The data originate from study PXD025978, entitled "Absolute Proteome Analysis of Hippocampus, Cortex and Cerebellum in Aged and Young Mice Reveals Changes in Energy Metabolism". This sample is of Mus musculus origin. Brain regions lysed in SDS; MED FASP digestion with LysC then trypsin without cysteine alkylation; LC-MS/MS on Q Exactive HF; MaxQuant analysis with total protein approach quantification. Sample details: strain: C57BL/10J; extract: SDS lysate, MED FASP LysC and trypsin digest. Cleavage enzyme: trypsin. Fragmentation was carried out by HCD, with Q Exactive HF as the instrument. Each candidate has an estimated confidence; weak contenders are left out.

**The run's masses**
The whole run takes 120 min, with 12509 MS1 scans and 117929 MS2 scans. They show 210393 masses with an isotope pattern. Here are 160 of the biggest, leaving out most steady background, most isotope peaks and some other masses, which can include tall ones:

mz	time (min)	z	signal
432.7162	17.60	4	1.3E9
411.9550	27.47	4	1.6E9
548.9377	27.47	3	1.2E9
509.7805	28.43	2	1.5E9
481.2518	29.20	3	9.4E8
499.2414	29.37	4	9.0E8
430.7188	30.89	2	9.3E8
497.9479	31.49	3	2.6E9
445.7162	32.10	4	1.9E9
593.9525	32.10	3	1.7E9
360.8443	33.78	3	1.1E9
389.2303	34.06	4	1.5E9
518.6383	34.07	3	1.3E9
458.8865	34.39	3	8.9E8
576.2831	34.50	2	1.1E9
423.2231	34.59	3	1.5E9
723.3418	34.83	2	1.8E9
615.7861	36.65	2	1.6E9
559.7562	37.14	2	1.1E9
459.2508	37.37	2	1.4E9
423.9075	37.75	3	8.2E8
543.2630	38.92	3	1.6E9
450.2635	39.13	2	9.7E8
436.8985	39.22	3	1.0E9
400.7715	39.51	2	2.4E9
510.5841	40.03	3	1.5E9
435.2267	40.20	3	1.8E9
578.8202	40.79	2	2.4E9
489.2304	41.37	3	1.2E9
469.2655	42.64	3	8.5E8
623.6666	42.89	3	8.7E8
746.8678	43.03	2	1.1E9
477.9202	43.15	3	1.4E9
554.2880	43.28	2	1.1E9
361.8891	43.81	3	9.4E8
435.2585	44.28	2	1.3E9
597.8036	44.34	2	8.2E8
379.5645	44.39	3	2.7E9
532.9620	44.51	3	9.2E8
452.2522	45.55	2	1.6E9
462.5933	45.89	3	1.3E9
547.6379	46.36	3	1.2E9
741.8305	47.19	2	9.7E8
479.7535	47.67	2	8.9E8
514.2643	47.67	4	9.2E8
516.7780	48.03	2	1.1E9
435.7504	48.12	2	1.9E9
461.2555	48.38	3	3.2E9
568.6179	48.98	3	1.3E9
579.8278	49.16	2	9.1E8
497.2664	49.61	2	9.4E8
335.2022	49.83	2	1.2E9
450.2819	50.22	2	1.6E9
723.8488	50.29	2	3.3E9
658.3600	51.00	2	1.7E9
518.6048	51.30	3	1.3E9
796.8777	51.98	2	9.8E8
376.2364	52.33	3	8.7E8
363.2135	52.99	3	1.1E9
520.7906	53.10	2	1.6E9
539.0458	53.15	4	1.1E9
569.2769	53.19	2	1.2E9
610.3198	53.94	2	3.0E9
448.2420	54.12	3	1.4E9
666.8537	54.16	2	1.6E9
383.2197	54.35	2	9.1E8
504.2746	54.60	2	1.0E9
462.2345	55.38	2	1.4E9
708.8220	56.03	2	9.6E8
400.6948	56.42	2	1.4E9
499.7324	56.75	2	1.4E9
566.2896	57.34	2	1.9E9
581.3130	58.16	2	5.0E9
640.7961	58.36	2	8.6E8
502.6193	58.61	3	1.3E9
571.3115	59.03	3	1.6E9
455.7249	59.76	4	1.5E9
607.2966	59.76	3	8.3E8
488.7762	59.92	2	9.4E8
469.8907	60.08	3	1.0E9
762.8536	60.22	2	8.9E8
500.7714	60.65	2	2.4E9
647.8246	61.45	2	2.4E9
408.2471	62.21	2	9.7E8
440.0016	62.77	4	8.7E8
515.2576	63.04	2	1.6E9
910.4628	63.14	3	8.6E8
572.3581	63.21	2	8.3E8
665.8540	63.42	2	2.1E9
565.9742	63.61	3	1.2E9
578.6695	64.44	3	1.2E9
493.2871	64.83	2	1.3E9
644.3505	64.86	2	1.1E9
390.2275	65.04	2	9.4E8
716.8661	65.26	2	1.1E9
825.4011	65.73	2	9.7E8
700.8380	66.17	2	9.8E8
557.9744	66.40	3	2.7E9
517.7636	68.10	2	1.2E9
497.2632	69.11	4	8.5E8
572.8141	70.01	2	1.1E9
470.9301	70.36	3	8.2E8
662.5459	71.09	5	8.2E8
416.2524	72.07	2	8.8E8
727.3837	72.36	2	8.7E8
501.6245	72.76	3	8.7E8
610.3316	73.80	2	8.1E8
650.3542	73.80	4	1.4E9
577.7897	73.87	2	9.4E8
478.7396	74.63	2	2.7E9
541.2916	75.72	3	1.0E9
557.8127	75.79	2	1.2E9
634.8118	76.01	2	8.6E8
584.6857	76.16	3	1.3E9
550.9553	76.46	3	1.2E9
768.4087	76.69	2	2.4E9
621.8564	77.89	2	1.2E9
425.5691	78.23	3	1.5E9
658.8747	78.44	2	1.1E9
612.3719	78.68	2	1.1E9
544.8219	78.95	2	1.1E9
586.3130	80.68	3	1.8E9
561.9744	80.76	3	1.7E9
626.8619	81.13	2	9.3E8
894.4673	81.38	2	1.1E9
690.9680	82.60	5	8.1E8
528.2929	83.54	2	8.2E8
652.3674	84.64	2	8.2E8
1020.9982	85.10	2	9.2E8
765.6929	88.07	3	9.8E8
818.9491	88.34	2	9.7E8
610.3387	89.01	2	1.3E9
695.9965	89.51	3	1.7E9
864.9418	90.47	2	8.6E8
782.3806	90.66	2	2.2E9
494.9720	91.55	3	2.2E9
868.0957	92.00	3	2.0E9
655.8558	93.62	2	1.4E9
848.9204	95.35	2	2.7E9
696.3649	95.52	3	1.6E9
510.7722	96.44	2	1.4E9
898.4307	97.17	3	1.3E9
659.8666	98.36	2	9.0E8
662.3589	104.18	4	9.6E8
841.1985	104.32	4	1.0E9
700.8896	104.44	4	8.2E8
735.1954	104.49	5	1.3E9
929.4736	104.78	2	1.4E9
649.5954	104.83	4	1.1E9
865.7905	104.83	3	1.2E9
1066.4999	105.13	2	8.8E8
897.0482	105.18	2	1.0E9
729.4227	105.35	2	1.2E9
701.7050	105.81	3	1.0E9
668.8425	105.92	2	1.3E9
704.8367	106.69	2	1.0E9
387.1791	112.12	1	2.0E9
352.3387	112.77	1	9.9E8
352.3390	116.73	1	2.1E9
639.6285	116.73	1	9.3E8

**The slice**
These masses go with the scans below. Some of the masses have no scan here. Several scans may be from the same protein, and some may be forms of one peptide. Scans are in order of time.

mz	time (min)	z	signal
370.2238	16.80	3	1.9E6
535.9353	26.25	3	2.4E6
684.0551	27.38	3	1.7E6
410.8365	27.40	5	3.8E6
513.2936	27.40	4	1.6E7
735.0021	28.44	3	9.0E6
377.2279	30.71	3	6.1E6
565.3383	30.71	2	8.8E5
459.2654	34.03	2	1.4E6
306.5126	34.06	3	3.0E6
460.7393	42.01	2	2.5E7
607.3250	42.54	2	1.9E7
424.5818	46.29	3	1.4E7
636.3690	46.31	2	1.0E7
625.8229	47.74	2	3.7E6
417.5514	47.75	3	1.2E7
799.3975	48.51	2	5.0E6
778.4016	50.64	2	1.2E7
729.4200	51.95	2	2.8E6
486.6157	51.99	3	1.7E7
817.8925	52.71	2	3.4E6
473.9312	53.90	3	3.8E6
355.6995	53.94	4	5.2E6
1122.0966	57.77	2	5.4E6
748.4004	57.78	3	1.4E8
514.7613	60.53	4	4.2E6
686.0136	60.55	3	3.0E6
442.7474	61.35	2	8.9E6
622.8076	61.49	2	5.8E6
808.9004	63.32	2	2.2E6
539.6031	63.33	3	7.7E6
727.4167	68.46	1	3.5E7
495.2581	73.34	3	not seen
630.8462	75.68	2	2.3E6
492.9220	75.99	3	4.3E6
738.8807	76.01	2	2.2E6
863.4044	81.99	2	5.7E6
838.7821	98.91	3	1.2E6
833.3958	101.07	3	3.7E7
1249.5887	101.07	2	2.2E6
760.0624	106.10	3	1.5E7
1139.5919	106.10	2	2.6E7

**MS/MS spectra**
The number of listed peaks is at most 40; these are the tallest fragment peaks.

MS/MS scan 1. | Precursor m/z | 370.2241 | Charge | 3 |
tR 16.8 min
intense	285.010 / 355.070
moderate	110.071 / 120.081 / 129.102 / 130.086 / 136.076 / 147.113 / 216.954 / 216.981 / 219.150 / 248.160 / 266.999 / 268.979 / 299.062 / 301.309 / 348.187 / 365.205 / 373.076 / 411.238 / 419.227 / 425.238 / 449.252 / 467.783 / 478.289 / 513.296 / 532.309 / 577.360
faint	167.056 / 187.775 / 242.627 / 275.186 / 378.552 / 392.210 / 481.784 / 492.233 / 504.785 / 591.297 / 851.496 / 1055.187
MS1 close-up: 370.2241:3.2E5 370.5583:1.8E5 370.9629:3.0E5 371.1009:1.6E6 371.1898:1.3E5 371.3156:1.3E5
ID: ARHLVLAGGSK
Confidence in the match: secure, 99%
Could also be: none close
Protein: Transcription elongation factor SPT5 (Supt5h, O55201)
Ions assigned:
147.113 → y1
348.187 → y4
419.227 → y5
532.309 → y6
365.205 → b3
478.289 → b4
577.360 → b5
481.784 → b10^2
129.102 → y1-H2O
130.086 → y1-NH3
110.071 → immonium H

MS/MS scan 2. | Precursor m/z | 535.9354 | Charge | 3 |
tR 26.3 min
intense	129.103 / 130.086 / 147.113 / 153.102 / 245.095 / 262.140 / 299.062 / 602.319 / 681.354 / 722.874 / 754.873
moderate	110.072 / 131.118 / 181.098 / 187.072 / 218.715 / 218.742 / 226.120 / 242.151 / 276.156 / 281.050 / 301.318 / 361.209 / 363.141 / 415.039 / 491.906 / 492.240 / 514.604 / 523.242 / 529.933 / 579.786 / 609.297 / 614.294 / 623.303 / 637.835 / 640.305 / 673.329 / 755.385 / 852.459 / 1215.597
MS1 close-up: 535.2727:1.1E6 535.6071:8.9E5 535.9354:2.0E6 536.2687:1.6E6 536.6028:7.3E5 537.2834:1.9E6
ID: PM[+15.9949]SAPSRSSGALSVDK
Confidence in the match: secure, 98%
Could also be: none close
Protein: Microtubule-associated protein 4 (Map4, P27546)
Ions assigned:
147.113 → y1
262.140 → y2
361.209 → y3
602.319 → y12^2
637.835 → y13^2
681.354 → y14^2
754.873 → y15^2
245.095 → b2
523.242 → b11^2
579.786 → b12^2
623.303 → b13^2
129.103 → y1-H2O
130.086 → y1-NH3
722.874 → y15-CH4SO^2
181.098 → b2-CH4SO
614.294 → b13-H2O^2
514.604 → p-CH4SO^3
529.933 → p-H2O^3
242.151 → int(GAL)

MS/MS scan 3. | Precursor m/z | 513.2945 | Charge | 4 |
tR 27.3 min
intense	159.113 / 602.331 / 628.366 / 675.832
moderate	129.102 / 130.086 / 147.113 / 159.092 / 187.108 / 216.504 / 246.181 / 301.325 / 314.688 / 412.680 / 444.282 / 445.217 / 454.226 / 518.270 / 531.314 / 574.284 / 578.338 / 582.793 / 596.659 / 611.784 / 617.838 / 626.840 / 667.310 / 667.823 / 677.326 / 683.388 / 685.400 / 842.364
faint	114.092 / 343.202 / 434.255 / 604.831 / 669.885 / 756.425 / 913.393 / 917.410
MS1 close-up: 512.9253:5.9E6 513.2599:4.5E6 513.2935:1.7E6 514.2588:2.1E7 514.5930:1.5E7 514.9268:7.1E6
ID: RPAAATATARPSTLPARDVK
Confidence in the match: uncertain, 60%
Could also be: something unlisted, uncertain, 40%
Protein: Microtubule-associated protein 4 (Map4, P27546), if the peptide is right
Ions assigned:
147.113 → y1
246.181 → y2
685.400 → y6
343.202 → y6^2
626.840 → b13^2
683.388 → b14^2
602.331 → b18^3
129.102 → y1-H2O
130.086 → y1-NH3
617.838 → b13-H2O^2

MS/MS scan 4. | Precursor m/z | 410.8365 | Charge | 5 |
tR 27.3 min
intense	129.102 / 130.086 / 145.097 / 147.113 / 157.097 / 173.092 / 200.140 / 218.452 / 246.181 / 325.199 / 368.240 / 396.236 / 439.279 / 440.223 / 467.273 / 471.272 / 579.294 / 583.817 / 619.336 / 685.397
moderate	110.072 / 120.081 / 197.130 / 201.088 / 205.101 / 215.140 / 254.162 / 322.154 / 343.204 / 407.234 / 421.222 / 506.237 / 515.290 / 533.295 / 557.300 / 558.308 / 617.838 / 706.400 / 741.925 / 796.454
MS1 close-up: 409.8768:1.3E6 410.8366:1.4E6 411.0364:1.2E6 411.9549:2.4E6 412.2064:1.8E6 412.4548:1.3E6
ID: RPAAATATARPSTLPARDVK
Confidence in the match: probable, 90%
Could also be: none close
Protein: Microtubule-associated protein 4 (Map4, P27546)
Ions assigned:
147.113 → y1
246.181 → y2
685.397 → y6
343.204 → y6^2
706.400 → y13^2
471.272 → y13^3
741.925 → y14^2
254.162 → b2
325.199 → b3
396.236 → b4
467.273 → b5
129.102 → y1-H2O
130.086 → y1-NH3
617.838 → b13-H2O^2
368.240 → a4
439.279 → a5
407.234 → p-H2O^5
145.097 → int(AT-CO)
173.092 → int(AT)
197.130 → int(TL-H2O)
215.140 → int(TL)
440.223 → int(PARD)

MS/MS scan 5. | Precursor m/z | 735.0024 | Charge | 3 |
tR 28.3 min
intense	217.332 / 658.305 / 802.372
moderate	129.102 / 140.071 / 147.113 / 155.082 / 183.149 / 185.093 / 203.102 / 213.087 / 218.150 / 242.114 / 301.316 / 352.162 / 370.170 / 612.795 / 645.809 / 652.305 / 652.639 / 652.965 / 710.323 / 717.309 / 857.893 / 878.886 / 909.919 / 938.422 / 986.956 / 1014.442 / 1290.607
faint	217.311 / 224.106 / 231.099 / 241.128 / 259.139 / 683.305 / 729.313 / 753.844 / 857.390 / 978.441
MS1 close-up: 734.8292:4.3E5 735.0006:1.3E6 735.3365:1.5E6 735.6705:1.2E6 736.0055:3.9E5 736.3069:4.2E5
ID: ETPGSQPSEPCSGVSRQEEAK
Confidence in the match: probable, 90%
Could also be: none close
Protein: Microtubule-associated protein 4 (Map4, P27546)
Ions assigned:
147.113 → y1
218.150 → y2
1290.607 → y12
645.809 → y12^2
710.323 → y13^2
753.844 → y14^2
802.372 → y15^2
909.919 → y17^2
938.422 → y18^2
986.956 → y19^2
658.305 → y19^3
231.099 → b2
129.102 → y1-H2O
857.390 → y16-H2O^2
857.893 → y16-NH3^2
978.441 → y19-NH3^2
213.087 → b2-H2O
203.102 → a2
155.082 → int(PG)
185.093 → int(PS)
242.114 → int(PGS)
370.170 → int(PGSQ)

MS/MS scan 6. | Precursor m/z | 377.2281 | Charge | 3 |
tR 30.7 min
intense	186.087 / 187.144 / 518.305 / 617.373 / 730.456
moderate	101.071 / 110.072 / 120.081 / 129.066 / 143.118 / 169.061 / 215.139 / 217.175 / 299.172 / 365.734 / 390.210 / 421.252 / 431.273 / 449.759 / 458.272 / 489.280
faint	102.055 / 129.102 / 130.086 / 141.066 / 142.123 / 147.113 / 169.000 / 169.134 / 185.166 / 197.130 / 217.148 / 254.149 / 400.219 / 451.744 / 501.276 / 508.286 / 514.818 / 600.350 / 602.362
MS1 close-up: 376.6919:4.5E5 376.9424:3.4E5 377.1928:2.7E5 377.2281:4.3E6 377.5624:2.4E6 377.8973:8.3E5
ID: TLGQIVSQRK
Confidence in the match: secure, 99%
Could also be: none close
Protein: Copine-4 (Cpne4, Q8BLR2)
Ions assigned:
147.113 → y1
431.273 → y3
518.305 → y4
617.373 → y5
730.456 → y6
365.734 → y6^2
458.272 → y8^2
514.818 → y9^2
215.139 → b2
400.219 → b4
129.102 → y1-H2O
130.086 → y1-NH3
501.276 → y4-NH3
600.350 → y5-NH3
421.252 → y7-NH3^2
449.759 → y8-NH3^2
197.130 → b2-H2O
254.149 → b3-H2O
187.144 → a2
186.087 → int(GQ)
299.172 → int(LGQ)
101.071 → immonium Q

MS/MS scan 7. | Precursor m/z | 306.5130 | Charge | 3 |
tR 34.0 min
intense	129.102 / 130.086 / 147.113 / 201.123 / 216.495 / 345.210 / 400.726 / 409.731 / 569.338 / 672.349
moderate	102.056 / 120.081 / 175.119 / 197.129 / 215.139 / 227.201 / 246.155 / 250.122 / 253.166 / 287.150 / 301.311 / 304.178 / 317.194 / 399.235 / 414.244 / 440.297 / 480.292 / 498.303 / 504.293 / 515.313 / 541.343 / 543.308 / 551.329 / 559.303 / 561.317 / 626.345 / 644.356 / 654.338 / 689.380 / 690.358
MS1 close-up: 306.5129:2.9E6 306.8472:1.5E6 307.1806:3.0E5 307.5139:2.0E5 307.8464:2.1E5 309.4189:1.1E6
ID: VELRVACK
Confidence in the match: secure, 99%
Could also be: none close
Protein: Copine-4 (Cpne4, Q8BLR2)
Ions assigned:
147.113 → y1
250.122 → y2
345.210 → y6^2
409.731 → y7^2
498.303 → b4
129.102 → y1-H2O
130.086 → y1-NH3
559.303 → y5-NH3
400.726 → y7-H2O^2
480.292 → b4-H2O
201.123 → a2
399.235 → int(ELR)
440.297 → int(LRVA)
102.056 → immonium E

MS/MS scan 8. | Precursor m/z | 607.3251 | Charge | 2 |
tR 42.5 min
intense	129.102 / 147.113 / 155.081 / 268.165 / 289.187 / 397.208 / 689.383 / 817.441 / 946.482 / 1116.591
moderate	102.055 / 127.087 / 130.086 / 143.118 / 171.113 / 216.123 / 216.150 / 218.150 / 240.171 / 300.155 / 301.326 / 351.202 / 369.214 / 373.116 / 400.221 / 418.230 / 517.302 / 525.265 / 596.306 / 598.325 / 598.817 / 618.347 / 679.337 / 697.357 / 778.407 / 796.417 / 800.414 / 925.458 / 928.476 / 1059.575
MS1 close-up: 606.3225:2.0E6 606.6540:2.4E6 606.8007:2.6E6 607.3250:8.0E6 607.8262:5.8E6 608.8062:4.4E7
ID: PGLEQATVEAAK
Confidence in the match: secure, 99%
Could also be: none close
Protein: Mevalonate kinase (Mvk, Q9R008)
Ions assigned:
147.113 → y1
218.150 → y2
289.187 → y3
418.230 → y4
517.302 → y5
618.347 → y6
689.383 → y7
817.441 → y8
946.482 → y9
1059.575 → y10
1116.591 → y11
155.081 → b2
268.165 → b3
397.208 → b4
525.265 → b5
596.306 → b6
697.357 → b7
796.417 → b8
925.458 → b9
129.102 → y1-H2O
130.086 → y1-NH3
400.221 → y4-H2O
800.414 → y8-NH3
928.476 → y9-H2O
679.337 → b7-H2O
778.407 → b8-H2O
127.087 → a2
240.171 → a3
369.214 → a4
598.325 → p-H2O^2
598.817 → p-NH3^2
143.118 → int(GL-CO)
171.113 → int(GL)
300.155 → int(GLE)
102.055 → immonium E

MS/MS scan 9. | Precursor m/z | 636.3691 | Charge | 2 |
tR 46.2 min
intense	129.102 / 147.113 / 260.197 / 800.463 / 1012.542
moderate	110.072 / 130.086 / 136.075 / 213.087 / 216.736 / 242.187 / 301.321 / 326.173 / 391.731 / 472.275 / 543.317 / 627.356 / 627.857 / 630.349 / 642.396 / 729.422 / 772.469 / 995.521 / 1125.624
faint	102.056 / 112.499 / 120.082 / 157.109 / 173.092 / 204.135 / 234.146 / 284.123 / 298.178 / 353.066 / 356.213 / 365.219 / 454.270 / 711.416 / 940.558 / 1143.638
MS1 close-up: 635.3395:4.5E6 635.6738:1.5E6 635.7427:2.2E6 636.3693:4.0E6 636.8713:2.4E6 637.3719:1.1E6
ID: RLATTVSAPDLK
Confidence in the match: secure, 99%
Could also be: none close
Protein: Microtubule-associated protein 4 (Map4, P27546)
Ions assigned:
147.113 → y1
260.197 → y2
472.275 → y4
630.349 → y6
543.317 → b5
642.396 → b6
729.422 → b7
365.219 → b7^2
800.463 → b8
1012.542 → b10
1125.624 → b11
129.102 → y1-H2O
130.086 → y1-NH3
242.187 → y2-H2O
454.270 → y4-H2O
711.416 → b7-H2O
356.213 → b7-H2O^2
391.731 → b8-H2O^2
995.521 → b10-NH3
772.469 → a8
627.356 → p-H2O^2
627.857 → p-NH3^2
173.092 → int(AT)
213.087 → int(PD)
284.123 → int(APD)
326.173 → int(PDL)

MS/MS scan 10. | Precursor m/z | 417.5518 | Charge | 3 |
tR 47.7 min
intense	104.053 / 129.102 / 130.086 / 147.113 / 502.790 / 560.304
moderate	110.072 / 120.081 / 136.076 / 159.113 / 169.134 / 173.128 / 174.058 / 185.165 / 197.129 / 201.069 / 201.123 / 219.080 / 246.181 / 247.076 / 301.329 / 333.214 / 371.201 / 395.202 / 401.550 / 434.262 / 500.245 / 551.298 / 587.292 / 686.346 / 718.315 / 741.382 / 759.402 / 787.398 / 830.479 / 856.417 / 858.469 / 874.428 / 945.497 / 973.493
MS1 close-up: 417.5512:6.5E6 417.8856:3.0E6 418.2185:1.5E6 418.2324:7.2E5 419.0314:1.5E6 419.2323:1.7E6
ID: MDLRDSVTSVK
Confidence in the match: secure, 99%
Could also be: none close
Protein: ADP-ribosylation factor-like protein 6 (Arl6, O88848)
Ions assigned:
147.113 → y1
246.181 → y2
333.214 → y3
434.262 → y4
502.790 → y9^2
560.304 → y10^2
247.076 → b2
718.315 → b6
129.102 → y1-H2O
130.086 → y1-NH3
551.298 → y10-H2O^2
219.080 → a2
173.128 → int(VT-CO)
201.123 → int(VT)
500.245 → int(DLRD)
104.053 → immonium M

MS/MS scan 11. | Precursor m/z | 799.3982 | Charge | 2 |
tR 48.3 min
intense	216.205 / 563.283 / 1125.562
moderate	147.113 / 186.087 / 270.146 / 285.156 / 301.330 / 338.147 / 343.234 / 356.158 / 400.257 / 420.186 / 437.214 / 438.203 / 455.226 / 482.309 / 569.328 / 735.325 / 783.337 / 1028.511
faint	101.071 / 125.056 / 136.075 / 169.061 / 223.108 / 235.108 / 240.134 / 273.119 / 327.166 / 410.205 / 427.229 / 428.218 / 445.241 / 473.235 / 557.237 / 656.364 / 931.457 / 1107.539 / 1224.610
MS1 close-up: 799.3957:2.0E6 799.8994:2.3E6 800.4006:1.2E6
ID: GQSTVPPCTASPEPVK
Confidence in the match: secure, 99%
Could also be: none close
Protein: Microtubule-associated protein 4 (Map4, P27546)
Ions assigned:
147.113 → y1
343.234 → y3
569.328 → y5
656.364 → y6
931.457 → y9
1028.511 → y10
1125.562 → y11
563.283 → y11^2
186.087 → b2
273.119 → b3
473.235 → b5
169.061 → b2-NH3
356.158 → b4-H2O
455.226 → b5-H2O
445.241 → a5
557.237 → int(PPCTAS)
101.071 → immonium Q

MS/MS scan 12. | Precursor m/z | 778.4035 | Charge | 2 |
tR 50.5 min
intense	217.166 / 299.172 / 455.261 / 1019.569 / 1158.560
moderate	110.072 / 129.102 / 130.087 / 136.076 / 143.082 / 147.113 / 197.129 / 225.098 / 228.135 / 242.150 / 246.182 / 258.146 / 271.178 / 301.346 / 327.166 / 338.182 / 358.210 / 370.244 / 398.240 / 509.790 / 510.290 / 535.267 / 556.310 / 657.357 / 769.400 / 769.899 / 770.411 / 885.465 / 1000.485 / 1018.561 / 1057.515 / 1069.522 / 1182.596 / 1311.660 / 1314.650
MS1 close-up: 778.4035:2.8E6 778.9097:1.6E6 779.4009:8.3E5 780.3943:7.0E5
ID: AAVGVTGN[+0.9840]DITTPPNK
Confidence in the match: secure, 98%
Could also be: none close
Protein: Microtubule-associated protein 4 (Map4, P27546)
Ions assigned:
147.113 → y1
358.210 → y3
455.261 → y4
657.357 → y6
885.465 → y8
1057.515 → y10
1158.560 → y11
1314.650 → y13
143.082 → b2
242.150 → b3
299.172 → b4
398.240 → b5
556.310 → b7
129.102 → y1-H2O
130.087 → y1-NH3
271.178 → a4
370.244 → a5
769.400 → p-H2O^2
228.135 → int(AVG)
258.146 → int(GVT)
769.899 → p-H2O^2 13C

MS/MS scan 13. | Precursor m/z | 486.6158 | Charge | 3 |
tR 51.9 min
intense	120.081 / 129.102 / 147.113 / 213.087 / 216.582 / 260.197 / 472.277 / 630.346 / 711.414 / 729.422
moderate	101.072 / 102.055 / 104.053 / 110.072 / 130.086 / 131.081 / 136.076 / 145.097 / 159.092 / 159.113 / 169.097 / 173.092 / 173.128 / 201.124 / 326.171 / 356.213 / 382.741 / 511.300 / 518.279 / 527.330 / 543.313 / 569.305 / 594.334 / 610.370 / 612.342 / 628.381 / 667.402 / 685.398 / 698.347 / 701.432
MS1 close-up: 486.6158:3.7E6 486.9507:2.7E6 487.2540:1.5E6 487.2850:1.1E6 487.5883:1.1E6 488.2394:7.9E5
Relative to scan 9, this peptide measures about 186.10 Da heavier. Shared peaks include that scan's y1, y2, y4 and y6. Shifted by that mass: scan 9's b5 to 729.422 (b7 here).
ID: VSRLATTVSAPDLK
Confidence in the match: secure, 99%
Could also be: none close
Protein: Microtubule-associated protein 4 (Map4, P27546)
Ions assigned:
147.113 → y1
260.197 → y2
472.277 → y4
543.313 → y5
630.346 → y6
527.330 → b5
628.381 → b6
729.422 → b7
129.102 → y1-H2O
130.086 → y1-NH3
169.097 → b2-H2O
610.370 → b6-H2O
711.414 → b7-H2O
356.213 → b7-H2O^2
159.113 → a2
701.432 → a7
145.097 → int(AT-CO)
173.092 → int(AT)
173.128 → int(TV-CO)
201.124 → int(TV)
213.087 → int(PD)
326.171 → int(PDL)

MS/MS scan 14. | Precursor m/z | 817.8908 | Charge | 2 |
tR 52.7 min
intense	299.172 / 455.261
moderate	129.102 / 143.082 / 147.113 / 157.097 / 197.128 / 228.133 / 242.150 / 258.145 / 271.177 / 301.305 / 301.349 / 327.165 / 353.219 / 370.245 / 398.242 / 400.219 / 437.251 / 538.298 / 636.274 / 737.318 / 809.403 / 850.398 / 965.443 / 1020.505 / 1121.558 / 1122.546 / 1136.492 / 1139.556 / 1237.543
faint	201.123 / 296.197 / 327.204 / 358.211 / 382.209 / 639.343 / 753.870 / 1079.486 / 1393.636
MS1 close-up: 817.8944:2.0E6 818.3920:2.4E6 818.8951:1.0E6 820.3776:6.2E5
Compared with scan 12, the neutral mass is about 78.97 Da heavier. The peaks in common include that scan's b2, b3, b4, b5, y1, y3 and y4. Shifted by that mass: scan 12's y10 to 1136.492, y11 to 1237.543, y13 to 1393.636.
ID: AAVGVTGNDITT[+79.9663]PPNK
Confidence in the match: secure, 99%
Could also be: none close
Protein: Microtubule-associated protein 4 (Map4, P27546)
Ions assigned:
147.113 → y1
358.211 → y3
455.261 → y4
636.274 → y5
737.318 → y6
850.398 → y7
965.443 → y8
1079.486 → y9
1136.492 → y10
1237.543 → y11
1393.636 → y13
143.082 → b2
242.150 → b3
299.172 → b4
398.242 → b5
129.102 → y1-H2O
437.251 → y4-H2O
639.343 → y6-H3PO4
1139.556 → y11-H3PO4
538.298 → b7-H2O
271.177 → a4
370.245 → a5
157.097 → int(VG)
201.123 → int(VT)
228.133 → int(AVG)
258.145 → int(GVT)
327.204 → int(AVGV)

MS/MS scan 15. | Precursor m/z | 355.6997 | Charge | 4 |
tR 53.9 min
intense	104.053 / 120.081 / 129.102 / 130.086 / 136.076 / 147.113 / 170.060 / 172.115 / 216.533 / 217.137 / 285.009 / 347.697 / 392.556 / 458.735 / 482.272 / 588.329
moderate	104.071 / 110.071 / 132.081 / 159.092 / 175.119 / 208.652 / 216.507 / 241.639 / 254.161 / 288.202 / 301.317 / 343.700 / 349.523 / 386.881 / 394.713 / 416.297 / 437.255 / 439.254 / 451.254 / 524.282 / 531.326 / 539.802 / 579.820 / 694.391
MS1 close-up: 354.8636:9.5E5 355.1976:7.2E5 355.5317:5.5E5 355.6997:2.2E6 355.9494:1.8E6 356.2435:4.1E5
ID: MIPRIDYDRIK
Confidence in the match: secure, 99%
Could also be: none close
Protein: Transcription elongation factor SPT5 (Supt5h, O55201)
Ions assigned:
147.113 → y1
416.297 → y3
208.652 → y3^2
531.326 → y4
694.391 → y5
347.697 → y5^2
539.802 → y8^2
588.329 → y9^2
392.556 → y9^3
129.102 → y1-H2O
130.086 → y1-NH3
579.820 → y9-NH3^2
217.137 → a2
254.161 → int(PR)
482.272 → int(PRID)
104.053 → immonium M
136.076 → immonium Y

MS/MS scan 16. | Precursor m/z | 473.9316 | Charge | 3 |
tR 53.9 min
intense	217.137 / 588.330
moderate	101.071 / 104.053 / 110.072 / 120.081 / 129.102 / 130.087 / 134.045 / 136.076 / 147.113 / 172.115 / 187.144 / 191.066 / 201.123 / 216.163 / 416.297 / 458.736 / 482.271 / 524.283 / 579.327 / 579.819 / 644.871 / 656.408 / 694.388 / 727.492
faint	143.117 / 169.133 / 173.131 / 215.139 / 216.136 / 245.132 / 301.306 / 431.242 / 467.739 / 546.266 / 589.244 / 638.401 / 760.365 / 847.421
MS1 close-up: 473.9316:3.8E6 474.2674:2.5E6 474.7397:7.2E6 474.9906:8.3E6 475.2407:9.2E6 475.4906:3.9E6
The same neutral mass as scan 15, in a different charge state and at about the same time. The peaks in common include scan 15's y1, y3, y5 and y9^2.
ID: MIPRIDYDRIK
Confidence in the match: secure, 99%
Could also be: none close
Protein: Transcription elongation factor SPT5 (Supt5h, O55201)
Ions assigned:
147.113 → y1
416.297 → y3
694.388 → y5
588.330 → y9^2
644.871 → y10^2
245.132 → b2
129.102 → y1-H2O
130.087 → y1-NH3
579.327 → y9-H2O^2
579.819 → y9-NH3^2
217.137 → a2
482.271 → int(PRID)
760.365 → int(PRIDYD)
104.053 → immonium M
136.076 → immonium Y

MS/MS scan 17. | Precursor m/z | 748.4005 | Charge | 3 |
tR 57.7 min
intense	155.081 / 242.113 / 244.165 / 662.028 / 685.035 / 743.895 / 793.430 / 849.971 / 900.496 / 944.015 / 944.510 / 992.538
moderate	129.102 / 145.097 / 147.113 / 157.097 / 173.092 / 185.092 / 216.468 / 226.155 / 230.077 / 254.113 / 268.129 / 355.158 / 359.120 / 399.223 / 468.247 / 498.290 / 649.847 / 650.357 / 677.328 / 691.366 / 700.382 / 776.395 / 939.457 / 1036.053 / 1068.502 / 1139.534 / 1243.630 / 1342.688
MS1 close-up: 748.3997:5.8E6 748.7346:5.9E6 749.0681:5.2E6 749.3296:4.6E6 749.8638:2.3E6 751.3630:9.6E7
ID: ATSPSTLVSTGPSSRSPATTLPK
Confidence in the match: secure, 99%
Could also be: none close
Protein: Microtubule-associated protein 4 (Map4, P27546)
Ions assigned:
147.113 → y1
244.165 → y2
700.382 → y14^2
743.895 → y15^2
793.430 → y16^2
849.971 → y17^2
900.496 → y18^2
944.015 → y19^2
992.538 → y20^2
662.028 → y20^3
1036.053 → y21^2
173.092 → b2
129.102 → y1-H2O
226.155 → y2-H2O
399.223 → y8-NH3^2
155.081 → b2-H2O
242.113 → b3-H2O
145.097 → a2
157.097 → int(SP-CO)
185.092 → int(SP)
498.290 → int(PSTLV)
944.510 → y19^2 13C
Likely interfering peptide: NDEAEYVCIAENK [z=2] - b2 230.077, b3 359.120, y6 677.328, y7 776.395, y8 939.457, y9 1068.502, y10 1139.534

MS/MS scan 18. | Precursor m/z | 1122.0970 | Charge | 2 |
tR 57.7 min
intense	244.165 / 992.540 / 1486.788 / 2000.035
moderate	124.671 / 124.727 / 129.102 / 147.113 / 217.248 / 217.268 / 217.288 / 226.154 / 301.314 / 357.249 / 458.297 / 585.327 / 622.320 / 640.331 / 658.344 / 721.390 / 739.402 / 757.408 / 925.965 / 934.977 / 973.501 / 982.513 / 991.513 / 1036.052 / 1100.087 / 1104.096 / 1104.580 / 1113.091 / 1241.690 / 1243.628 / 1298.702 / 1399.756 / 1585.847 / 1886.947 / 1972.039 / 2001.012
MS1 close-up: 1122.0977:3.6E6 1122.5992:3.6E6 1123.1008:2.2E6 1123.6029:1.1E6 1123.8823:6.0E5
Same neutral mass as scan 17, at another charge and at about the same time. Recurring here: scan 17's y1, y2, y20^2 and y21^2.
ID: ATSPSTLVSTGPSSRSPATTLPK
Confidence in the match: secure, 99%
Could also be: none close
Protein: Microtubule-associated protein 4 (Map4, P27546)
Ions assigned:
147.113 → y1
244.165 → y2
357.249 → y3
458.297 → y4
1241.690 → y12
1298.702 → y13
1399.756 → y14
1486.788 → y15
1585.847 → y16
992.540 → y20^2
1036.052 → y21^2
658.344 → b7
757.408 → b8
1886.947 → b20
2000.035 → b21
129.102 → y1-H2O
226.154 → y2-H2O
640.331 → b7-H2O
739.402 → b8-H2O
934.977 → b20-H2O^2
991.513 → b21-H2O^2
1972.039 → a21
1113.091 → p-H2O^2
585.327 → int(PSTLVS)

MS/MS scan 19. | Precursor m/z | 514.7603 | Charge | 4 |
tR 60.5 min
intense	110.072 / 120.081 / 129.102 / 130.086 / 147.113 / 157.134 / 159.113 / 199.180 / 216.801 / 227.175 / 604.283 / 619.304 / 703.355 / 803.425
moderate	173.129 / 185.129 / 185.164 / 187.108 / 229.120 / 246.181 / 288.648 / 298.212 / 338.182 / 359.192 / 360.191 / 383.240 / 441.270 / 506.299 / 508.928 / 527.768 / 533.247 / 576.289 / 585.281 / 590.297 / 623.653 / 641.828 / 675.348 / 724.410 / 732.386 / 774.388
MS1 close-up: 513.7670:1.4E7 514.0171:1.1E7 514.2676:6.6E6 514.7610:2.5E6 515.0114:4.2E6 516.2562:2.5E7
ID: DNRFAVALDSDQNNIHVK
Confidence in the match: secure, 99%
Could also be: none close
Protein: Transcription elongation factor SPT5 (Supt5h, O55201)
Ions assigned:
147.113 → y1
246.181 → y2
383.240 → y3
724.410 → y6
527.768 → y9^2
585.281 → y10^2
641.828 → y11^2
533.247 → b4
604.283 → b5
703.355 → b6
774.388 → b7
129.102 → y1-H2O
130.086 → y1-NH3
576.289 → a5
110.072 → immonium H
120.081 → immonium F
Likely interfering peptide: LLALGDSGVGK [z=2] - b2 227.175, b3 298.212, y7 619.304, y8 732.386, y9 803.425

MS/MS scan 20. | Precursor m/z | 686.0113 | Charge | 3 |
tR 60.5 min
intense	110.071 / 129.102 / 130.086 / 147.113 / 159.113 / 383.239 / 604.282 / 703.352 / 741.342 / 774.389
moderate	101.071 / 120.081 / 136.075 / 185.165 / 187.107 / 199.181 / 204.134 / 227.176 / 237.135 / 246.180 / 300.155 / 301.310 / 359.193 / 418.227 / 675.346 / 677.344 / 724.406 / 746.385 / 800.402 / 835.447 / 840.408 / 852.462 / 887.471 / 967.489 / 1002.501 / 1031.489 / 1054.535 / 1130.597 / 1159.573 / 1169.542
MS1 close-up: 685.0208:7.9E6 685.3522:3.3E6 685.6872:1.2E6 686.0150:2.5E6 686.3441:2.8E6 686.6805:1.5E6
Same neutral mass as scan 19, in a different charge state and at about the same time. Recurring here: that scan's b5, b6, b7, y1, y2, y3 and y6.
ID: DNRFAVALDSDQNNIHVK
Confidence in the match: secure, 99%
Could also be: none close
Protein: Transcription elongation factor SPT5 (Supt5h, O55201)
Ions assigned:
147.113 → y1
246.180 → y2
383.239 → y3
724.406 → y6
852.462 → y7
967.489 → y8
1054.535 → y9
1169.542 → y10
677.344 → y12^2
604.282 → b5
703.352 → b6
774.389 → b7
887.471 → b8
1002.501 → b9
129.102 → y1-H2O
130.086 → y1-NH3
835.447 → y7-NH3
418.227 → y7-NH3^2
237.135 → int(HV)
300.155 → int(ALD)
101.071 → immonium Q
110.071 → immonium H
120.081 → immonium F

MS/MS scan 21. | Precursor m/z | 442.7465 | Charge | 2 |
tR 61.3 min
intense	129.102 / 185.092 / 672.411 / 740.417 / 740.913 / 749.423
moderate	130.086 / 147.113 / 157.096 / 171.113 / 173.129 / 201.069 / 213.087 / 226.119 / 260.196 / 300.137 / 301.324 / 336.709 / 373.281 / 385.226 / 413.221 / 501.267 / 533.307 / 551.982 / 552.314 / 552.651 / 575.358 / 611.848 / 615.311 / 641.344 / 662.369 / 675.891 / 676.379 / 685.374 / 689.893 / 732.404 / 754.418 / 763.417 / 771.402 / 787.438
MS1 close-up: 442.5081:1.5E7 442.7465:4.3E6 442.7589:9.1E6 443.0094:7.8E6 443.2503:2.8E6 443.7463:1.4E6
ID: PDPCVILK
Confidence in the match: probable, 90%
Could also be: none close
Protein: Copine-4 (Cpne4, Q8BLR2)
Ions assigned:
147.113 → y1
260.196 → y2
373.281 → y3
575.358 → y5
672.411 → y6
336.709 → y6^2
787.438 → y7
213.087 → b2
129.102 → y1-H2O
130.086 → y1-NH3
185.092 → a2
300.137 → int(PCV)
413.221 → int(PCVI)

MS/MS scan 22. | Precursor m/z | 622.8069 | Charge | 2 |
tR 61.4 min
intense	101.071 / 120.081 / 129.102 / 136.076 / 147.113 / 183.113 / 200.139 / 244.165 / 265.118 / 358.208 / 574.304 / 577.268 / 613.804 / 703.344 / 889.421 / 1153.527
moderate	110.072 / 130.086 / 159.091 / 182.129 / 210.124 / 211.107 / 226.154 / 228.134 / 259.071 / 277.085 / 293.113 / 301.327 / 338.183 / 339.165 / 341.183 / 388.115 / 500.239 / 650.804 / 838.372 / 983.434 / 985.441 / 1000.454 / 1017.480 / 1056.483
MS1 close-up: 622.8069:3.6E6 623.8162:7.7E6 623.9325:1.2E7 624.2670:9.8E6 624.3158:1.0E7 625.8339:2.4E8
ID: QVQWECINPK
Confidence in the match: secure, 99%
Could also be: none close
Protein: Copine-4 (Cpne4, Q8BLR2)
Ions assigned:
147.113 → y1
244.165 → y2
358.208 → y3
574.304 → y5
703.344 → y6
889.421 → y7
1017.480 → y8
228.134 → b2
129.102 → y1-H2O
130.086 → y1-NH3
226.154 → y2-H2O
341.183 → y3-NH3
1000.454 → y8-NH3
500.239 → y8-H2O^2
210.124 → b2-H2O
211.107 → b2-NH3
338.183 → b3-H2O
339.165 → b3-NH3
983.434 → b8-H2O
101.071 → a1
200.139 → a2
613.804 → p-H2O^2
159.091 → immonium W
Likely interfering peptide: YEEM[+15.9949]FPAFTDSRECK [z=3] - b2 293.113, y7 838.372, y8 985.441, y9 1056.483, y10 1153.527

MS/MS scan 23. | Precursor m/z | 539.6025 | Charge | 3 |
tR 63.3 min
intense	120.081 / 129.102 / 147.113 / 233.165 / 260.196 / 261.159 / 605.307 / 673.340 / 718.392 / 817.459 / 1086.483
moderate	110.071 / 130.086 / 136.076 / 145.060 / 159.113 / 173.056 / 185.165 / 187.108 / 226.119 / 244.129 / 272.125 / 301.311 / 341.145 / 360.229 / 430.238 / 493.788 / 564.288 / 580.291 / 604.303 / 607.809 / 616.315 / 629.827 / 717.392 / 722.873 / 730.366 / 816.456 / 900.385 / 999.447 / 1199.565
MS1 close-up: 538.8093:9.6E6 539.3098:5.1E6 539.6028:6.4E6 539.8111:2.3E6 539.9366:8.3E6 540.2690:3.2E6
ID: DGVSVSRWPEEDLK
Confidence in the match: secure, 99%
Could also be: none close
Protein: Mevalonate kinase (Mvk, Q9R008)
Ions assigned:
147.113 → y1
260.196 → y2
730.366 → y6
580.291 → y9^2
629.827 → y10^2
673.340 → y11^2
722.873 → y12^2
173.056 → b2
272.125 → b3
129.102 → y1-H2O
130.086 → y1-NH3
341.145 → b4-H2O
145.060 → a2
244.129 → a3
430.238 → int(SVSR)

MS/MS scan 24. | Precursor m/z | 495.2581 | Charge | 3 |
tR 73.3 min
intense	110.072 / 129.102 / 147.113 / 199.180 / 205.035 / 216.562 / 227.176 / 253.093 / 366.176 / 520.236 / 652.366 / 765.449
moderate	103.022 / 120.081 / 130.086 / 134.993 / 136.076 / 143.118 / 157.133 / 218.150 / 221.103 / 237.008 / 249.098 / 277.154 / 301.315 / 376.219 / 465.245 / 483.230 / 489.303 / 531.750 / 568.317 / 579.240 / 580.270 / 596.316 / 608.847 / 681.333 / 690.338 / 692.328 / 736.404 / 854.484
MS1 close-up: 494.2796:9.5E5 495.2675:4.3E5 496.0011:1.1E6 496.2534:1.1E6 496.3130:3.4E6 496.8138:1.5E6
ID: EVHVLCLGLDNSGK
Confidence in the match: probable, 90%
Could also be: none close
Protein: ADP-ribosylation factor-like protein 6 (Arl6, O88848)
Ions assigned:
147.113 → y1
520.236 → y5
690.338 → y7
366.176 → b3
465.245 → b4
681.333 → b6
129.102 → y1-H2O
130.086 → y1-NH3
110.072 → immonium H

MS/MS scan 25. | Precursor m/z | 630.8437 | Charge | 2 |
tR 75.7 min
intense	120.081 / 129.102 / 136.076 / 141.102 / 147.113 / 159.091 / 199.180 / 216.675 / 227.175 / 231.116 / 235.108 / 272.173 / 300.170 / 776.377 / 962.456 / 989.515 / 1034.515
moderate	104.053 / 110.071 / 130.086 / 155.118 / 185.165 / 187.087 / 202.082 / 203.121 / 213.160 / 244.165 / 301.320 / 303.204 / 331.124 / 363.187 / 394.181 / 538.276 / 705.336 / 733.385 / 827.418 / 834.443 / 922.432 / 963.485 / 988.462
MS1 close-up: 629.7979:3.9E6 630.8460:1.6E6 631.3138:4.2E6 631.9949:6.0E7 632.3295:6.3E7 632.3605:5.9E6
ID: LLAETADMIGVK
Confidence in the match: probable, 90%
Could also be: none close
Protein: Calcium-binding protein 1 (Cabp1, Q9JLK7)
Ions assigned:
147.113 → y1
303.204 → y3
733.385 → y7
834.443 → y8
963.485 → y9
1034.515 → y10
227.175 → b2
129.102 → y1-H2O
130.086 → y1-NH3
199.180 → a2
104.053 → immonium M

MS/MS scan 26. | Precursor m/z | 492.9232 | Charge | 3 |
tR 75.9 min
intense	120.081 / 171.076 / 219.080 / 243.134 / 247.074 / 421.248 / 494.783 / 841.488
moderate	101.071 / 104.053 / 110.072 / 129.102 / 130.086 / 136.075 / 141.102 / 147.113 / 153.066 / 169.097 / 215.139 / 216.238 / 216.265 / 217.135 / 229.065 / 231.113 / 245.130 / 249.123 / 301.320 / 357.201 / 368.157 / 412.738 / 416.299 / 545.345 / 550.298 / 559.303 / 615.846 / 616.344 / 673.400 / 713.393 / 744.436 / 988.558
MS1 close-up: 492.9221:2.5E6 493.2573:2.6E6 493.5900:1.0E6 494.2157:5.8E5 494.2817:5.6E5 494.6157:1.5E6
ID: DMLEFPAQELRK
Confidence in the match: secure, 99%
Could also be: none close
Protein: Transcription elongation factor SPT5 (Supt5h, O55201)
Ions assigned:
147.113 → y1
416.299 → y3
545.345 → y4
673.400 → y5
744.436 → y6
841.488 → y7
421.248 → y7^2
988.558 → y8
494.783 → y8^2
559.303 → y9^2
615.846 → y10^2
247.074 → b2
129.102 → y1-H2O
130.086 → y1-NH3
412.738 → y7-NH3^2
550.298 → y9-H2O^2
229.065 → b2-H2O
219.080 → a2
141.102 → int(PA-CO)
169.097 → int(PA)
215.139 → int(LE-CO)
217.135 → int(ML-CO)
243.134 → int(LE)
245.130 → int(ML)
101.071 → immonium Q
104.053 → immonium M
120.081 → immonium F
616.344 → y10^2 13C

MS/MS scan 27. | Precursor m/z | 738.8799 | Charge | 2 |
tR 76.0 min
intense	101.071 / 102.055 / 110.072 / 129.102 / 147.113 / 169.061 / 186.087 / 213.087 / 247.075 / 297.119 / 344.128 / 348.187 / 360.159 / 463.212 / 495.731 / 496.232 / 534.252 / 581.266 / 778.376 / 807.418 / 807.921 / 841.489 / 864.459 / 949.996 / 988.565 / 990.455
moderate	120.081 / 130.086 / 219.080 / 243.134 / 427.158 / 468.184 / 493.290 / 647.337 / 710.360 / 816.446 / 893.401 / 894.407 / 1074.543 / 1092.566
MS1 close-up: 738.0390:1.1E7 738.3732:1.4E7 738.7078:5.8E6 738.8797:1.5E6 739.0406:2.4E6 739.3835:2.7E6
The same neutral mass as scan 26, in a different charge state and at about the same time. Shared peaks include scan 26's b2, y1, y7 and y8.
ID: DMLEFPAQELRK
Confidence in the match: probable, 90%
Could also be: none close
Protein: Transcription elongation factor SPT5 (Supt5h, O55201)
Ions assigned:
147.113 → y1
841.489 → y7
988.565 → y8
247.075 → b2
360.159 → b3
129.102 → y1-H2O
130.086 → y1-NH3
219.080 → a2
101.071 → immonium Q
102.055 → immonium E
120.081 → immonium F
Likely interfering peptide: EGQGNLPVRGTIPDMIADSNK [z=3] - y3 348.187, y4 463.212, y5 534.252, y6 647.337, y7 778.376, y8 893.401, y9 990.455

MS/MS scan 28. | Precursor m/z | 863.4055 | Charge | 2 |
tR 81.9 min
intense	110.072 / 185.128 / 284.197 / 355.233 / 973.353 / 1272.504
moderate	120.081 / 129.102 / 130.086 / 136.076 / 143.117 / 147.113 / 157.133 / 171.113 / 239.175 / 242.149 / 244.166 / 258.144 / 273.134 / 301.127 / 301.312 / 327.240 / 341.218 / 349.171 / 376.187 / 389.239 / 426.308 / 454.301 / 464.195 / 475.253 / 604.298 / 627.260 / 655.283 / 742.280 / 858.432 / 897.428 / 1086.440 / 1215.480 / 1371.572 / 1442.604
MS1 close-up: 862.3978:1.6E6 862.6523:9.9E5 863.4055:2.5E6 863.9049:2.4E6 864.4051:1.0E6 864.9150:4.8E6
ID: ALVAVGEICQDYDSDK
Confidence in the match: secure, 99%
Could also be: none close
Protein: Copine-4 (Cpne4, Q8BLR2)
Ions assigned:
147.113 → y1
349.171 → y3
464.195 → y4
627.260 → y5
742.280 → y6
973.353 → y8
1086.440 → y9
1215.480 → y10
1272.504 → y11
1371.572 → y12
1442.604 → y13
185.128 → b2
284.197 → b3
355.233 → b4
454.301 → b5
129.102 → y1-H2O
130.086 → y1-NH3
157.133 → a2
327.240 → a4
426.308 → a5
143.117 → int(VA-CO)
171.113 → int(VA)
136.076 → immonium Y

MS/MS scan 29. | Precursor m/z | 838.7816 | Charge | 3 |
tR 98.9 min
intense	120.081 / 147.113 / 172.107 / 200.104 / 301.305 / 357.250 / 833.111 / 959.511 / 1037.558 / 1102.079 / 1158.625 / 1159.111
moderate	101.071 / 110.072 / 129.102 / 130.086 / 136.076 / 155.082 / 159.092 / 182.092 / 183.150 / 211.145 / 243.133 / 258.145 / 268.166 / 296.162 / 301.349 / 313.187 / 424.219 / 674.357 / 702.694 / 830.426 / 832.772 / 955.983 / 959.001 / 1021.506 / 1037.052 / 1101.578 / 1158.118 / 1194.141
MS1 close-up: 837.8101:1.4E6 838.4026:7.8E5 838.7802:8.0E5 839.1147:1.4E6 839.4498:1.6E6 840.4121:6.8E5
ID: QAIEGVGNLRLGYWNQQMVPIK
Confidence in the match: probable, 90%
Could also be: none close
Protein: Transcription elongation factor SPT5 (Supt5h, O55201)
Ions assigned:
147.113 → y1
357.250 → y3
1037.052 → y18^2
1101.578 → y19^2
1158.118 → y20^2
200.104 → b2
313.187 → b3
129.102 → y1-H2O
130.086 → y1-NH3
182.092 → b2-H2O
296.162 → b3-NH3
424.219 → b4-H2O
955.983 → b17-NH3^2
1021.506 → b18-NH3^2
101.071 → a1
172.107 → a2
832.772 → p-H2O^3
833.111 → p-NH3^3
183.150 → int(PI-CO)
211.145 → int(PI)
243.133 → int(IE)
136.076 → immonium Y
159.092 → immonium W
1037.558 → y18^2 13C

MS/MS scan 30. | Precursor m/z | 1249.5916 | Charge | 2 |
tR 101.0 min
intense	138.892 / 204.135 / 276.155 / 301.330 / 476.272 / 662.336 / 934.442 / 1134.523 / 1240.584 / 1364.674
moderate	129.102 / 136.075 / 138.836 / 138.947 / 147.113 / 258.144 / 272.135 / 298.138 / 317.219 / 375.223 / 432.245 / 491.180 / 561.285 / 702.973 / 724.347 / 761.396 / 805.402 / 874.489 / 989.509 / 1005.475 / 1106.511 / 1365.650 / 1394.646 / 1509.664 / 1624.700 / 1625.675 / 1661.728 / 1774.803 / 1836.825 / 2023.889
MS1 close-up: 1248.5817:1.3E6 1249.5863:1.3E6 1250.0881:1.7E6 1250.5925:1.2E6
ID: RDFMAALEAEPYDDIVGETVEK
Confidence in the match: secure, 99%
Could also be: none close
Protein: Microtubule-associated protein 4 (Map4, P27546)
Ions assigned:
147.113 → y1
276.155 → y2
375.223 → y3
476.272 → y4
662.336 → y6
761.396 → y7
874.489 → y8
989.509 → y9
1364.674 → y12
272.135 → b2
805.402 → b7
934.442 → b8
1005.475 → b9
1134.523 → b10
1394.646 → b12
1509.664 → b13
1624.700 → b14
1836.825 → b16
129.102 → y1-H2O
258.144 → y2-H2O
1240.584 → p-H2O^2
298.138 → int(AEP)
491.180 → int(PYDD)
136.075 → immonium Y

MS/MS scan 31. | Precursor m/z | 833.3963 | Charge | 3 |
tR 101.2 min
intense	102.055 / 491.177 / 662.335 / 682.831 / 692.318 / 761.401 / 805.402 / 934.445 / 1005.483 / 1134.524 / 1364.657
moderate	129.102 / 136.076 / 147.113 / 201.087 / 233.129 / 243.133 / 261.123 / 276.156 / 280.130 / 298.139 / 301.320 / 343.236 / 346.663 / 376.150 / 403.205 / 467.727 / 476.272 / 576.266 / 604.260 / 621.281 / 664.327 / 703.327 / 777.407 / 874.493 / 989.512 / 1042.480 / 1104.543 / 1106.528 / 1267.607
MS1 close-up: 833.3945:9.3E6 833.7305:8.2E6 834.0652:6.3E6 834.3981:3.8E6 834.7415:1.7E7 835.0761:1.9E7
Same neutral mass as scan 30, at another charge and at about the same time. Recurring here: scan 30's y1, y2, y4, y6, y7, y8, y9 and y12.
ID: RDFMAALEAEPYDDIVGETVEK
Confidence in the match: secure, 99%
Could also be: none close
Protein: Microtubule-associated protein 4 (Map4, P27546)
Ions assigned:
147.113 → y1
276.156 → y2
476.272 → y4
662.335 → y6
761.401 → y7
874.493 → y8
989.512 → y9
1104.543 → y10
1267.607 → y11
1364.657 → y12
682.831 → y12^2
621.281 → b5
692.318 → b6
346.663 → b6^2
805.402 → b7
403.205 → b7^2
934.445 → b8
467.727 → b8^2
1005.483 → b9
1134.524 → b10
129.102 → y1-H2O
604.260 → b5-NH3
664.327 → a6
777.407 → a7
1106.528 → a10
201.087 → int(EA)
233.129 → int(PY-CO)
243.133 → int(LE)
261.123 → int(PY)
280.130 → int(AEP-H2O)
298.139 → int(AEP)
376.150 → int(PYD)
491.177 → int(PYDD)
703.327 → int(PYDDIV)
102.055 → immonium E
136.076 → immonium Y

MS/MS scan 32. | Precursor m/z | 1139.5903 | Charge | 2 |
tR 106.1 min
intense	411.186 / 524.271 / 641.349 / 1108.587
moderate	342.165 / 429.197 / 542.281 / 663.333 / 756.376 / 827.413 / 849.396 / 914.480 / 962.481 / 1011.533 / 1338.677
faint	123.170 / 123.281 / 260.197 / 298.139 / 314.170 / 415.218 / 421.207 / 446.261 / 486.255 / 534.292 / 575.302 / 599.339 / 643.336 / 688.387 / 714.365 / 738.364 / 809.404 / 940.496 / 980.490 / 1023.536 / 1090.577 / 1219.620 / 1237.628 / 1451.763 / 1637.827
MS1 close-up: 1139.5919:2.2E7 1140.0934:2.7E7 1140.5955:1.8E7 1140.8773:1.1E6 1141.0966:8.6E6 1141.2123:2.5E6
ID: [+42.0106]-ADLSLVDALTEPPPEIEGEIK
Confidence in the match: secure, 99%
Could also be: none close
Protein: Microtubule-associated protein 4 (Map4, P27546)
Ions assigned:
260.197 → y2
446.261 → y4
575.302 → y5
688.387 → y6
914.480 → y8
1011.533 → y9
1108.587 → y10
1237.628 → y11
1338.677 → y12
1451.763 → y13
1637.827 → y15
342.165 → b3
429.197 → b4
542.281 → b5
641.349 → b6
756.376 → b7
827.413 → b8
940.496 → b9
1090.577 → y10-H2O
1219.620 → y11-H2O
411.186 → b4-H2O
524.271 → b5-H2O
738.364 → b7-H2O
809.404 → b8-H2O
1023.536 → b10-H2O
314.170 → a3
415.218 → int(SLVD)
421.207 → int(EPPP)
534.292 → int(PPPEI)
663.333 → int(PPPEIE)

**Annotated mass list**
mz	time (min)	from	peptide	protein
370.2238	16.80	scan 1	ARHLVLAGGSK	Supt5h
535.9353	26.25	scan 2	PM[+15.9949]SAPSRSSGALSVDK	Map4
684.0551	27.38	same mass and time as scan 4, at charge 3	RPAAATATARPSTLPARDVK	Map4
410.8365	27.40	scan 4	RPAAATATARPSTLPARDVK	Map4
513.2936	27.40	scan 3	RPAAATATARPSTLPARDVK (uncertain)	Map4, if the peptide is right
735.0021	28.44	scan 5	ETPGSQPSEPCSGVSRQEEAK	Map4
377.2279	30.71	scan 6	TLGQIVSQRK	Cpne4
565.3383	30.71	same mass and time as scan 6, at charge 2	TLGQIVSQRK	Cpne4
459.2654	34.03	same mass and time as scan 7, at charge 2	VELRVACK	Cpne4
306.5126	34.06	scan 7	VELRVACK	Cpne4
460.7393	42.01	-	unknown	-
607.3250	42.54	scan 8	PGLEQATVEAAK	Mvk
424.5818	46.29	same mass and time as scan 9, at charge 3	RLATTVSAPDLK	Map4
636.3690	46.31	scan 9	RLATTVSAPDLK	Map4
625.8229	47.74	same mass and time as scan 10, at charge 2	MDLRDSVTSVK	Arl6
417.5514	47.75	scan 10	MDLRDSVTSVK	Arl6
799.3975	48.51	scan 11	GQSTVPPCTASPEPVK	Map4
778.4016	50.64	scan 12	AAVGVTGN[+0.9840]DITTPPNK	Map4
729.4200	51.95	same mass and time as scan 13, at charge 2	VSRLATTVSAPDLK	Map4
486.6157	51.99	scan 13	VSRLATTVSAPDLK	Map4
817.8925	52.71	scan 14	AAVGVTGNDITT[+79.9663]PPNK	Map4
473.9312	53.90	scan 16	MIPRIDYDRIK	Supt5h
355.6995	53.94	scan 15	MIPRIDYDRIK	Supt5h
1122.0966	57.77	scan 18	ATSPSTLVSTGPSSRSPATTLPK	Map4
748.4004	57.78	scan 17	ATSPSTLVSTGPSSRSPATTLPK	Map4
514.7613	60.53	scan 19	DNRFAVALDSDQNNIHVK	Supt5h
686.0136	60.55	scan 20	DNRFAVALDSDQNNIHVK	Supt5h
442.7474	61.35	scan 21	PDPCVILK	Cpne4
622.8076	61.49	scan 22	QVQWECINPK	Cpne4
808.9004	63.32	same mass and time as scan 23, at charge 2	DGVSVSRWPEEDLK	Mvk
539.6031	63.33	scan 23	DGVSVSRWPEEDLK	Mvk
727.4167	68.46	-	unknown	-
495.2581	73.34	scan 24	EVHVLCLGLDNSGK	Arl6
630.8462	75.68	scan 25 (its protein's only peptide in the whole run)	LLAETADMIGVK	Cabp1 (rests on one peptide)
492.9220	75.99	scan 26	DMLEFPAQELRK	Supt5h
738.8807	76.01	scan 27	DMLEFPAQELRK	Supt5h
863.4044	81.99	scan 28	ALVAVGEICQDYDSDK	Cpne4
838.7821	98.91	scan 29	QAIEGVGNLRLGYWNQQMVPIK	Supt5h
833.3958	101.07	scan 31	RDFMAALEAEPYDDIVGETVEK	Map4
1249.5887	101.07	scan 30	RDFMAALEAEPYDDIVGETVEK	Map4
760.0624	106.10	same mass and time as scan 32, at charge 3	[+42.0106]-ADLSLVDALTEPPPEIEGEIK	Map4
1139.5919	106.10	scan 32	[+42.0106]-ADLSLVDALTEPPPEIEGEIK	Map4

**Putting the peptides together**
- Scans 1, 15, 16, 19, 20, 26, 27 and 29: 5 peptides of Transcription elongation factor SPT5 (Supt5h, O55201). These scans cover residues 235-256, 305-315, 457-468, 578-595 and 638-648 of its 1082 residues.
- Scans 2, 4, 5, 9, 11, 12, 13, 14, 17, 18, 30, 31 and 32: 10 peptides of Microtubule-associated protein 4 (Map4, P27546). These scans cover residues 2-44, 588-603, 626-662, 726-745, 783-805, 864-879 and 893-906 of its 1125 residues. Scan 3 may belong here too.
- Scans 6, 7, 21, 22 and 28: 5 peptides of Copine-4 (Cpne4, Q8BLR2). These scans cover residues 26-33, 44-51, 117-126, 260-269 and 341-356 of its 557 residues.
- Scans 8 and 23: 2 peptides of Mevalonate kinase (Mvk, Q9R008). These scans cover residues 170-183 and 346-357 of its 395 residues.
- Scans 10 and 24: 2 peptides of ADP-ribosylation factor-like protein 6 (Arl6, O88848). These scans cover residues 17-30 and 132-142 of its 186 residues.